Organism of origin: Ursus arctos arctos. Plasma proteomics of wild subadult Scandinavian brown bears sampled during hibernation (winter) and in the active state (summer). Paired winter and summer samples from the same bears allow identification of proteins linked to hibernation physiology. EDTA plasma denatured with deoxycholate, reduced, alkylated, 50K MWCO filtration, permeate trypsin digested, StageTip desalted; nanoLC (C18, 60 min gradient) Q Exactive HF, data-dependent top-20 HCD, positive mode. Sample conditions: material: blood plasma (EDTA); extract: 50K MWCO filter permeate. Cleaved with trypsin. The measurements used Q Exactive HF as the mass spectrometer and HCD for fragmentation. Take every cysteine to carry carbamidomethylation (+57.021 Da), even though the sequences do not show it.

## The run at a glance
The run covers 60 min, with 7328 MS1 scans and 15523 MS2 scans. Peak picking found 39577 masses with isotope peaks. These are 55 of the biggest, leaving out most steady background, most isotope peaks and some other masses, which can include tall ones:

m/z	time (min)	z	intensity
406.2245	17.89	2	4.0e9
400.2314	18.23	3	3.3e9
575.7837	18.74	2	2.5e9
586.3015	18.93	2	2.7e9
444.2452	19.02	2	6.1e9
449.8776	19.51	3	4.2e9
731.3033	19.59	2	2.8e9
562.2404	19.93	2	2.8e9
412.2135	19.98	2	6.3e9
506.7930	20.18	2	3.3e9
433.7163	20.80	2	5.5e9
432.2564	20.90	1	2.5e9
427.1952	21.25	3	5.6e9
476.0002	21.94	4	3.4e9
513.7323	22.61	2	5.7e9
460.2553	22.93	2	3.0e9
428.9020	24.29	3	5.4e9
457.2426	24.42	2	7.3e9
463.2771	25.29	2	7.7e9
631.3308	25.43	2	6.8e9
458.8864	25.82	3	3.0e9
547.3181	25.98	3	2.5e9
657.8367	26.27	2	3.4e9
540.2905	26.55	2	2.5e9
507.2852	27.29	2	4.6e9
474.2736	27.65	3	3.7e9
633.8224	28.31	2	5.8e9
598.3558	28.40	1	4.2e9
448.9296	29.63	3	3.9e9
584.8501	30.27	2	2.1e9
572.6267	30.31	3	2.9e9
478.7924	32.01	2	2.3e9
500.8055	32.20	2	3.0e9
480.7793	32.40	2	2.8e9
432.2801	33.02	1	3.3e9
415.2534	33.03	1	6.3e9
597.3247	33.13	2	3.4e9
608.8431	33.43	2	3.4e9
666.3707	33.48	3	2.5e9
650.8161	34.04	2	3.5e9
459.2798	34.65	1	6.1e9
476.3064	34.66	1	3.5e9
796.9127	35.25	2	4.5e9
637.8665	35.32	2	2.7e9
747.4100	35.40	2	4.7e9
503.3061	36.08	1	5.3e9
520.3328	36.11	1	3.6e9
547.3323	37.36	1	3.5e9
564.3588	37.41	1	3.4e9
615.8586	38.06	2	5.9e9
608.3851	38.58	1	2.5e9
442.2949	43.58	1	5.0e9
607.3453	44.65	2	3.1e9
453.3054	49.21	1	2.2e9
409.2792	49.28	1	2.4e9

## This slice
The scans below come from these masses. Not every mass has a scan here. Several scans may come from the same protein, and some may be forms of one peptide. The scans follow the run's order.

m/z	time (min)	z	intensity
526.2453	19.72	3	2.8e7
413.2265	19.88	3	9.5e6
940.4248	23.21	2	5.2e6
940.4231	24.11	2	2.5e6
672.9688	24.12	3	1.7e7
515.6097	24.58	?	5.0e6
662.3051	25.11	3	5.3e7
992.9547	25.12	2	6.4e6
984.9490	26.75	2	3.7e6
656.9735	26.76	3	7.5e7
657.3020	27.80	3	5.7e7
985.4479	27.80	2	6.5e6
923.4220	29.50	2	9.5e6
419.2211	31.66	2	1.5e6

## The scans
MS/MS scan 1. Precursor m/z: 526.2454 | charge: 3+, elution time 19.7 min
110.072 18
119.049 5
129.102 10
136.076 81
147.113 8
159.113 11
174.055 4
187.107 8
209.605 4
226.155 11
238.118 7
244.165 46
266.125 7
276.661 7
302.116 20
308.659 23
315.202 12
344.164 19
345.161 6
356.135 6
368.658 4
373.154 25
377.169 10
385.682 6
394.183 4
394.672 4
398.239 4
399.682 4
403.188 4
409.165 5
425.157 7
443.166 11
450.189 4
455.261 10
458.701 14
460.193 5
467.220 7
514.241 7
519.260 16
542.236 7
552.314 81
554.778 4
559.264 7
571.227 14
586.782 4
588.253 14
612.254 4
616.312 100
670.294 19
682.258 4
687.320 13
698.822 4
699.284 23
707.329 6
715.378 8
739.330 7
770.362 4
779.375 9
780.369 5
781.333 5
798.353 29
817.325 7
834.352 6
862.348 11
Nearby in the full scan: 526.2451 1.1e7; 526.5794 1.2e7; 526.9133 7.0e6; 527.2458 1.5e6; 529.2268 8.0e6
Identified fragments:
110.072 immonium H
129.102 y1-H2O
136.076 immonium Y
147.113 y1
159.113 a2
187.107 b2
226.155 y2-H2O
244.165 y2
266.125 internal HQ
276.661 y6-CH4SO++
302.116 internal PGM(ox)
308.659 y6++
315.202 y3
356.135 internal W(diox)H
373.154 internal PGM(ox)A
394.183 internal HQQ
398.239 y4-CH4SO
399.682 b6++
425.157 internal SW(diox)H-H2O
443.166 internal SW(diox)H
455.261 y5-CH4SO
514.241 a4
519.260 y5
542.236 b4
552.314 y6-CH4SO
554.778 y10-CH4SO++
571.227 internal SW(diox)HQ
586.782 y10++
612.254 internal W(diox)HQQ
616.312 y6
670.294 b5
707.329 y12-CH4SO++
715.378 y7-CH4SO
739.330 y12++
770.362 a6
779.375 y7
781.333 b6-NH3
798.353 b6
Proposed peptide: VSW(diox)HQQYPGM(ox)APK, moderate, 80%; VSW(diox)HQQYP(ox)GMAPK, very low, 5%
The fragments leave the site open.

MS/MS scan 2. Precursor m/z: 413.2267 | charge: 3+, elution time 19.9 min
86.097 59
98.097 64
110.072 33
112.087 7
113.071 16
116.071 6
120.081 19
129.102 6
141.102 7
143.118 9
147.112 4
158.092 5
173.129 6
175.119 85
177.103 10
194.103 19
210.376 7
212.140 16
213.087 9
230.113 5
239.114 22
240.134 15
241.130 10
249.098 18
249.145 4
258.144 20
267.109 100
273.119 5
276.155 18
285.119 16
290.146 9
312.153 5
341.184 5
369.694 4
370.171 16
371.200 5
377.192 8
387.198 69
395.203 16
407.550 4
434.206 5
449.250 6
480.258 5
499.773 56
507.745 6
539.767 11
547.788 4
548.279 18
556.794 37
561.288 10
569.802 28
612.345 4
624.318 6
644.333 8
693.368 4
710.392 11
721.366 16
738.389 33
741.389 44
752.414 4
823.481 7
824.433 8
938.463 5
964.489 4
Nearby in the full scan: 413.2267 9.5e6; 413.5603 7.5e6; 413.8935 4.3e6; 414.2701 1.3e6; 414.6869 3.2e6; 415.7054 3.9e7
Identified fragments:
86.097 immonium L/I
98.097 a1
112.087 immonium R-NH3
158.092 y1-NH3
175.119 y1
194.103 y3++
212.140 a2
213.087 internal PD
240.134 b2
249.145 b4++
258.144 internal SGI
273.119 y2-NH3
290.146 y2
341.184 b3
369.694 b7++
370.171 y3-NH3
371.200 y7++
387.198 y3
407.550 p-NH3+++
449.250 y8++
480.258 b4-NH3
499.773 y9++
547.788 y10-H2O++
548.279 y10-NH3++
556.794 y10++
644.333 y6
710.392 a7
721.366 b7-NH3
738.389 b7
741.389 y7
Proposed peptide: (+26)-VNTRPSGIPDR, high, 90%

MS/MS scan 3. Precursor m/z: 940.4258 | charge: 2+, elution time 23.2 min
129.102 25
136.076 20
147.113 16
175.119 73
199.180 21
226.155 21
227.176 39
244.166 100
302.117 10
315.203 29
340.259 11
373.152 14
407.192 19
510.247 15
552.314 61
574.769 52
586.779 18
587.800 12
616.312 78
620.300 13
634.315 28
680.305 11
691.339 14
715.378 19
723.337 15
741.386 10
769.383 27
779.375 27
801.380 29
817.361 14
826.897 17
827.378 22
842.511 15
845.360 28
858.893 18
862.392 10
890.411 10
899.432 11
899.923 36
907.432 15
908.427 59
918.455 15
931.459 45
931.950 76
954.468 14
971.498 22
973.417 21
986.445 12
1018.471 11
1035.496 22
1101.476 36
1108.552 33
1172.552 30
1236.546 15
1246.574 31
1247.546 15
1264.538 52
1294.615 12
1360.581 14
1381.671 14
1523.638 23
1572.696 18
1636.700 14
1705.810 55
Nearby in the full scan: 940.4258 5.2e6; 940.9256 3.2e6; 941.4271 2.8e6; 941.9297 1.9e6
Identified fragments:
129.102 y1-H2O
136.076 immonium Y
147.113 y1
226.155 y2-H2O
244.166 y2
302.117 internal P(ox)GM
315.203 y3
373.152 internal P(ox)GMA
510.247 internal VSWH
586.779 y10++
616.312 y6
723.337 y12++
779.375 y7
801.380 y14++
817.361 a7
845.360 b7
858.893 y15++
890.411 y8-NH3
907.432 y8
973.417 b8
1018.471 y9-NH3
1035.496 y9
1101.476 b9
1172.552 y10
1236.546 a10
1264.538 b10
1636.700 b14
Proposed peptide: YN(deam)GVSWHQQYP(ox)GMAPK, moderate, 75%; YN(deam)GVSWHQQYPGM(ox)APK, very low, 25%
The fragments leave the site open.

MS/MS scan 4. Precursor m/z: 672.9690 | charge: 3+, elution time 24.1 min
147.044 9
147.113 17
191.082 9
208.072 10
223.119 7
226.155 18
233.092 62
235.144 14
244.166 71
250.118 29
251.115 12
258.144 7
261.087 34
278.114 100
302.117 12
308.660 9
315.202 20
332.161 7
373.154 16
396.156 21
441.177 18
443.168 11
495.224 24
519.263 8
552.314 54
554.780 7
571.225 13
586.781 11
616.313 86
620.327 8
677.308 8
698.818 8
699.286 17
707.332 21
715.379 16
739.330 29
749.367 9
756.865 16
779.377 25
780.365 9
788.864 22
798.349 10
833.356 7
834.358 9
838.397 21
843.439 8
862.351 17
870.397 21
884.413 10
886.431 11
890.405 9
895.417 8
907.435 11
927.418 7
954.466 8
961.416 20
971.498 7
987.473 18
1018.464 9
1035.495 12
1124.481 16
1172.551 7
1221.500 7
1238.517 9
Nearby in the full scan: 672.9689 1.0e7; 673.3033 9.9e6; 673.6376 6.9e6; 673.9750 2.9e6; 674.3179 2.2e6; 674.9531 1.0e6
Identified fragments:
147.113 y1
226.155 y2-H2O
244.166 y2
250.118 a2
261.087 b2-NH3
278.114 b2
302.117 internal PGM(ox)
308.660 y6++
315.202 y3
373.154 internal PGM(ox)A
441.177 b3
443.168 internal SW(diox)H
519.263 y5
552.314 y6-CH4SO
554.780 y10-CH4SO++
571.225 internal SW(diox)HQ
586.781 y10++
616.313 y6
707.332 y12-CH4SO++
715.379 y7-CH4SO
739.330 y12++
756.865 y13-CH4SO++
779.377 y7
788.864 y13++
838.397 y14-CH4SO++
843.439 y8-CH4SO
870.397 y14++
890.405 y8-NH3
895.417 y15-CH4SO++
907.435 y8
927.418 y15++
971.498 y9-CH4SO
1018.464 y9-NH3
1035.495 y9
1172.551 y10
1221.500 b9-NH3
1238.517 b9
Proposed peptide: YNYVSW(diox)HQQYPGM(ox)APK, low, 60%; YNYVSW(diox)HQQYP(ox)GMAPK, very low, 25%
The fragments leave the site open.

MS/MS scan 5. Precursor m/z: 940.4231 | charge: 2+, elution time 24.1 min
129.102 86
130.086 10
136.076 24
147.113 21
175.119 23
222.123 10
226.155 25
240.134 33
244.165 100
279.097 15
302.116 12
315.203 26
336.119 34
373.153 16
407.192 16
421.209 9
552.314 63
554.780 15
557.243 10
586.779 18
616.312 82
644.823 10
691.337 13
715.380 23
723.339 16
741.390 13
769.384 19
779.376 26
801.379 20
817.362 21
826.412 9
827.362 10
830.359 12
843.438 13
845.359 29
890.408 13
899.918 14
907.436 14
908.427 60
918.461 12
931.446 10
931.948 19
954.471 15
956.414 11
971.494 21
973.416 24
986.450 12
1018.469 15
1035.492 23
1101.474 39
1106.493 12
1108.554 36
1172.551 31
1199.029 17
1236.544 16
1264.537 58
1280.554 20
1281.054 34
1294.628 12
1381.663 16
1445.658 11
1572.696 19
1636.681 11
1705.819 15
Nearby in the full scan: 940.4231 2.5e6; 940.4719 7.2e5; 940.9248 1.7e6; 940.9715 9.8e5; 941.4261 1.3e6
Identified fragments:
129.102 y1-H2O
130.086 y1-NH3
136.076 immonium Y
147.113 y1
226.155 y2-H2O
244.165 y2
279.097 b2
302.116 internal P(ox)GM
315.203 y3
336.119 b3
373.153 internal P(ox)GMA
557.243 internal HQQY
586.779 y10++
616.312 y6
723.339 y12++
779.376 y7
801.379 y14++
817.362 a7
845.359 b7
890.408 y8-NH3
907.436 y8
973.416 b8
1018.469 y9-NH3
1035.492 y9
1101.474 b9
1172.551 y10
1236.544 a10
1264.537 b10
1445.658 y12
1636.681 b14
Proposed peptide: YN(deam)GVSWHQQYP(ox)GMAPK, moderate, 80%; YN(deam)GVSWHQQYPGM(ox)APK, very low, 20%
The fragments leave the site open.

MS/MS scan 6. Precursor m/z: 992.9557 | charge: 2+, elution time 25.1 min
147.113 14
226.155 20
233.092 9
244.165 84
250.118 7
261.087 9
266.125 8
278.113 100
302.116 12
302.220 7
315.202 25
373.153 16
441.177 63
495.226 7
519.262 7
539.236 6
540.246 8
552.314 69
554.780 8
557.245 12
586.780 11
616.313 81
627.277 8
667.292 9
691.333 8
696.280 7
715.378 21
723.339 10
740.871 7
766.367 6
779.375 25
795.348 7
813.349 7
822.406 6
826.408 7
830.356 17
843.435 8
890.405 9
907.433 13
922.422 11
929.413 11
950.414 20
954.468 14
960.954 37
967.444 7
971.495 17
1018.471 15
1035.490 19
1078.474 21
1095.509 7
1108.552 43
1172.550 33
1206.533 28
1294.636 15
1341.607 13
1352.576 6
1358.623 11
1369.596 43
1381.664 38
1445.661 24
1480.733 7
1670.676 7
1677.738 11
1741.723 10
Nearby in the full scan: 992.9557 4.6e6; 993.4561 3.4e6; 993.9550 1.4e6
Identified fragments:
147.113 y1
226.155 y2-H2O
244.165 y2
250.118 a2
261.087 b2-NH3
266.125 internal HQ
278.113 b2
302.116 internal PGM(ox)
315.202 y3
373.153 internal PGM(ox)A
441.177 b3
519.262 y5
539.236 internal SWHQ
540.246 b4
552.314 y6-CH4SO
554.780 y10-CH4SO++
557.245 internal HQQY
586.780 y10++
616.313 y6
627.277 b5
691.333 y12-CH4SO++
715.378 y7-CH4SO
723.339 y12++
779.375 y7
795.348 b6-H2O
813.349 b6
843.435 y8-CH4SO
890.405 y8-NH3
907.433 y8
922.422 a7
950.414 b7
960.954 p-CH4SO++
971.495 y9-CH4SO
1018.471 y9-NH3
1035.490 y9
1078.474 b8
1108.552 y10-CH4SO
1172.550 y10
1206.533 b9
1294.636 y11-CH4SO
1341.607 y11-NH3
1352.576 b10-NH3
1358.623 y11
1369.596 b10
1381.664 y12-CH4SO
1445.661 y12
1480.733 y13-CH4SO
1677.738 b14-CH4SO
Proposed peptide: YNYVSWHQQYPGM(ox)APK, very high, 98%

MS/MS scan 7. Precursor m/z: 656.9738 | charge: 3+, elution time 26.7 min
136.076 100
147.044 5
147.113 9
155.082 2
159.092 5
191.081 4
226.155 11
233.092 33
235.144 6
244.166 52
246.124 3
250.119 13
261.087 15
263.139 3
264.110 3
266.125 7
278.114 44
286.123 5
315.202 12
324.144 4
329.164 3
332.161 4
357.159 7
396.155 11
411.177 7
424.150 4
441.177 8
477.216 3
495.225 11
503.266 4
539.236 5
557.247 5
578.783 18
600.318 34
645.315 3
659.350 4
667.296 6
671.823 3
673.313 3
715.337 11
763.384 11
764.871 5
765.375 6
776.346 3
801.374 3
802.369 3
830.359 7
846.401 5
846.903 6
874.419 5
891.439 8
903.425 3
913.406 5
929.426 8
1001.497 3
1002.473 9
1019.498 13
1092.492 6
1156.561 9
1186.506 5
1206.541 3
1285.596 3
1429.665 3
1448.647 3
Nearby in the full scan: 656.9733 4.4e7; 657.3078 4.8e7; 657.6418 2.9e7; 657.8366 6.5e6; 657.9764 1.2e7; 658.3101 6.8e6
Compared with scan 6, the neutral mass is about 16.00 Da lighter. The peaks in common include that scan's b2, b3, b9, y1, y2 and y3. Moved by the same mass: that scan's y5 to 503.266, y6 to 600.318, y7 to 763.384, y8 to 891.439, y9 to 1019.498.
Identified fragments:
136.076 immonium Y
147.113 y1
155.082 internal PG
159.092 immonium W
226.155 y2-H2O
235.144 internal YV-CO
244.166 y2
250.119 a2
261.087 b2-NH3
263.139 internal YV
266.125 internal HQ
278.114 b2
286.123 internal PGM
315.202 y3
324.144 internal WH
357.159 internal PGMA
411.177 internal SWH
424.150 b3-NH3
441.177 b3
503.266 y5
539.236 internal SWHQ
557.247 internal HQQY
578.783 y10++
600.318 y6
671.823 y11++
715.337 y12++
763.384 y7
764.871 y13++
765.375 y13++ isotope
846.401 y14++
846.903 y14++ isotope
874.419 y8-NH3
891.439 y8
903.425 y15++
1002.473 y9-NH3
1019.498 y9
1156.561 y10
1206.541 b9
1429.665 y12
1448.647 b11-H2O
Proposed peptide: YNYVSWHQQYPGMAPK, very high, 99%

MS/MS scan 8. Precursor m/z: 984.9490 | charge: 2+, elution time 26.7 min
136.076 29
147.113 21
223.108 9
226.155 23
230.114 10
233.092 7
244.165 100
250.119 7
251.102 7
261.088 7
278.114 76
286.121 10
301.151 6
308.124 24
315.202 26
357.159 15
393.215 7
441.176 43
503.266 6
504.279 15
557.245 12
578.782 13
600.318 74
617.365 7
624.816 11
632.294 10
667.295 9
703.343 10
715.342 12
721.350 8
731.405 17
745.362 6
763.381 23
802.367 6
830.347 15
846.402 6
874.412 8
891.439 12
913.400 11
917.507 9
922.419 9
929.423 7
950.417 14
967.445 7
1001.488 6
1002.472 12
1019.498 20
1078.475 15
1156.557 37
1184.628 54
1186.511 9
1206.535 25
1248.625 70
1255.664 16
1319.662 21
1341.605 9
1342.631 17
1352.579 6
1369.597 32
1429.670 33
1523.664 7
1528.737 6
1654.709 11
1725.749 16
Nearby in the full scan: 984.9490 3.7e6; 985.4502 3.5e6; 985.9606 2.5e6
The same neutral mass as scan 7, at another charge and at about the same time. Recurring here: scan 7's y7, y8, y9, y10, y10++, y12, y12++ and y14++.
Identified fragments:
136.076 immonium Y
147.113 y1
226.155 y2-H2O
244.165 y2
250.119 a2
261.088 b2-NH3
278.114 b2
286.121 internal PGM
315.202 y3
357.159 internal PGMA
441.176 b3
503.266 y5
557.245 internal HQQY
578.782 y10++
600.318 y6
715.342 y12++
763.381 y7
846.402 y14++
874.412 y8-NH3
891.439 y8
922.419 a7
950.417 b7
1002.472 y9-NH3
1019.498 y9
1078.475 b8
1156.557 y10
1206.535 b9
1341.605 a10
1342.631 y11
1352.579 b10-NH3
1369.597 b10
1429.670 y12
1523.664 b12
1528.737 y13
1654.709 b13
1725.749 b14
Proposed peptide: YNYVSWHQQYPGMAPK, high, 90%

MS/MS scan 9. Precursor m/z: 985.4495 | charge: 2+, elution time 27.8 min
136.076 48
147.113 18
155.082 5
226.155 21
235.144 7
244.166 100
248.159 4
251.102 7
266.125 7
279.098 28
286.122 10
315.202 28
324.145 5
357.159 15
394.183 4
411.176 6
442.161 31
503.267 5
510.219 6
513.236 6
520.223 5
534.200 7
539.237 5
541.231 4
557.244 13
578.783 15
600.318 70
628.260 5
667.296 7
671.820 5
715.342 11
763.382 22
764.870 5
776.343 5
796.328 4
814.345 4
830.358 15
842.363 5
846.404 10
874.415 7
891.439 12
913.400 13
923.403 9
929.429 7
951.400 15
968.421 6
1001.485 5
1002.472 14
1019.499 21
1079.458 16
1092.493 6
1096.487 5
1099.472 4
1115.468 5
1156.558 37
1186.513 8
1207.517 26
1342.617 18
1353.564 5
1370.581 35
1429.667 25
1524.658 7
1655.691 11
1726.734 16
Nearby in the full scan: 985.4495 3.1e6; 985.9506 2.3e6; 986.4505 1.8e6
Relative to scan 7, this peptide measures about 0.98 Da heavier. Shared peaks include that scan's y9, y10, y10++, y11++, y12, y12++, y13++ and y14++. Moved by the same mass: scan 7's b2 to 279.098, b3 to 442.161, b9 to 1207.517.
Identified fragments:
136.076 immonium Y
147.113 y1
155.082 internal PG
226.155 y2-H2O
244.166 y2
251.102 a2
266.125 internal HQ
279.098 b2
286.122 internal PGM
315.202 y3
324.145 internal WH
357.159 internal PGMA
394.183 internal HQQ
411.176 internal SWH
442.161 b3
503.267 y5
513.236 a4
539.237 internal SWHQ
541.231 b4
557.244 internal HQQY
578.783 y10++
600.318 y6
628.260 b5
671.820 y11++
715.342 y12++
763.382 y7
764.870 y13++
796.328 b6-H2O
814.345 b6
846.404 y14++
874.415 y8-NH3
891.439 y8
923.403 a7
951.400 b7
1002.472 y9-NH3
1019.499 y9
1079.458 b8
1156.558 y10
1207.517 b9
1353.564 b10-NH3
1370.581 b10
1429.667 y12
1524.658 b12
1655.691 b13
1726.734 b14
Proposed peptide: YN(deam)YVSWHQQYPGMAPK, very high, 98%

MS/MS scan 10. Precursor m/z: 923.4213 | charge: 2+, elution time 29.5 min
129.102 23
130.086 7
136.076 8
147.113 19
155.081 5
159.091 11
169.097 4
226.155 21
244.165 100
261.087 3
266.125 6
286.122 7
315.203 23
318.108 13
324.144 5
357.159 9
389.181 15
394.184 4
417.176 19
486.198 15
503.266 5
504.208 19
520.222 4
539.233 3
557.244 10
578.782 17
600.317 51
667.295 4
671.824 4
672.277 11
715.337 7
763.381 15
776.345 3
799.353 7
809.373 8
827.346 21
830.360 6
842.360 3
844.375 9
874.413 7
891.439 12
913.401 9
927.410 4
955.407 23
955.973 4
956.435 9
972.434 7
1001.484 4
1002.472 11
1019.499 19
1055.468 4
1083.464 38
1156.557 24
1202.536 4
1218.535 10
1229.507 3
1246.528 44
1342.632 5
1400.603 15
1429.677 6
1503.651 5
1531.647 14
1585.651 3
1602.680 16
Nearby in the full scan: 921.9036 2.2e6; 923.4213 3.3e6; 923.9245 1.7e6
Identified fragments:
129.102 y1-H2O
130.086 y1-NH3
136.076 immonium Y
147.113 y1
155.081 internal PG
159.091 immonium W
169.097 internal AP
226.155 y2-H2O
244.165 y2
261.087 b2
266.125 internal HQ
286.122 internal PGM
315.203 y3
318.108 b3
324.144 internal WH
357.159 internal PGMA
389.181 a4
394.184 internal HQQ
417.176 b4
486.198 b5-H2O
503.266 y5
504.208 b5
539.233 internal SWHQ
557.244 internal HQQY
578.782 y10++
600.317 y6
671.824 y11++
672.277 b6-H2O
715.337 y12++
763.381 y7
799.353 a7
827.346 b7
874.413 y8-NH3
891.439 y8
927.410 a8
955.407 b8
1002.472 y9-NH3
1019.499 y9
1055.468 a9
1083.464 b9
1156.557 y10
1218.535 a10
1229.507 b10-NH3
1246.528 b10
1342.632 y11
1400.603 b12
1429.677 y12
1503.651 a13
1531.647 b13
1585.651 b14-NH3
1602.680 b14
Proposed peptide: YN(-nh3)GVSWHQQYPGMAPK, moderate, 70%; anything else, very low, 30%

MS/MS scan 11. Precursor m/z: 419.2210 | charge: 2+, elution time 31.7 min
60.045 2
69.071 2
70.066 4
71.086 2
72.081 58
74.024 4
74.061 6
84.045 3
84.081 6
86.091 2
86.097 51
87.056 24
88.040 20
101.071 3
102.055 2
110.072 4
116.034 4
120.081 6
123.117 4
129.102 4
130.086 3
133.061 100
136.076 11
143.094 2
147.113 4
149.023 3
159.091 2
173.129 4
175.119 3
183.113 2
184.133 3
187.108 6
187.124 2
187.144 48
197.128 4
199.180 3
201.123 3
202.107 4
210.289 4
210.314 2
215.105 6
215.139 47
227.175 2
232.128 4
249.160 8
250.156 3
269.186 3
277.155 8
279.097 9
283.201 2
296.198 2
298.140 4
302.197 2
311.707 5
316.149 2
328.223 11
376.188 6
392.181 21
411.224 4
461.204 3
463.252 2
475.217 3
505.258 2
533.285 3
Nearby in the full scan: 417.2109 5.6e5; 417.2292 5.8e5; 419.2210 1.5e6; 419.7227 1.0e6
Identified fragments:
72.081 immonium V
74.061 a1
86.097 immonium L/I
87.056 immonium N
88.040 immonium D
116.034 y1-NH3
133.061 y1
136.076 immonium Y
187.144 a2
197.128 b2-H2O
199.180 internal LI-CO
215.105 y2-NH3
215.139 b2
227.175 internal LI
232.128 y2
249.160 internal IY-CO
277.155 internal IY
279.097 internal YD
328.223 b3
392.181 internal IYD
Proposed peptide: TLIYDVN, moderate, 70%; anything else, very low, 30%

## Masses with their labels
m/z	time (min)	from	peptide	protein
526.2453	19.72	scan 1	VSW(diox)HQQYPGM(ox)APK (site uncertain)	Ig-like domain-containing protein (A0A452QA44)
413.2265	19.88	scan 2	(+26)-VNTRPSGIPDR	Ig-like domain-containing protein (A0A452QA44)
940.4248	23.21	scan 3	YN(deam)GVSWHQQYP(ox)GMAPK (site uncertain)	a variant or close relative of Ig-like domain-containing protein (A0A452QA44)
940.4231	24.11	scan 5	YN(deam)GVSWHQQYP(ox)GMAPK (site uncertain)	a variant or close relative of Ig-like domain-containing protein (A0A452QA44)
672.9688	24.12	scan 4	YNYVSW(diox)HQQYPGM(ox)APK (site uncertain)	a variant or close relative of Ig-like domain-containing protein (A0A452QA44)
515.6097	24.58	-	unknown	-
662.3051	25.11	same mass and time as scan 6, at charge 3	YNYVSWHQQYPGM(ox)APK	a variant or close relative of Ig-like domain-containing protein (A0A452QA44)
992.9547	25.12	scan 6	YNYVSWHQQYPGM(ox)APK	a variant or close relative of Ig-like domain-containing protein (A0A452QA44)
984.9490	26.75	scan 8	YNYVSWHQQYPGMAPK	a variant or close relative of Ig-like domain-containing protein (A0A452QA44)
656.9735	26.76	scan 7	YNYVSWHQQYPGMAPK	a variant or close relative of Ig-like domain-containing protein (A0A452QA44)
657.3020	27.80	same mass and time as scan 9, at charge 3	YN(deam)YVSWHQQYPGMAPK	a variant or close relative of Ig-like domain-containing protein (A0A452QA44)
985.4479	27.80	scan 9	YN(deam)YVSWHQQYPGMAPK	a variant or close relative of Ig-like domain-containing protein (A0A452QA44)
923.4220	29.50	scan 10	YN(-nh3)GVSWHQQYPGMAPK (uncertain)	a variant or close relative of Ig-like domain-containing protein (A0A452QA44), if the peptide is right
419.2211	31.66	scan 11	TLIYDVN (uncertain)	Ig-like domain-containing protein (A0A452QA44), if the peptide is right

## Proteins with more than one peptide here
- Scans 1, 2, 3, 4, 5, 6, 7, 8 and 9: 4 peptides of Ig-like domain-containing protein (A0A452QA44, Ursus americanus) or of its close relatives. Scans 10 and 11 may belong here too.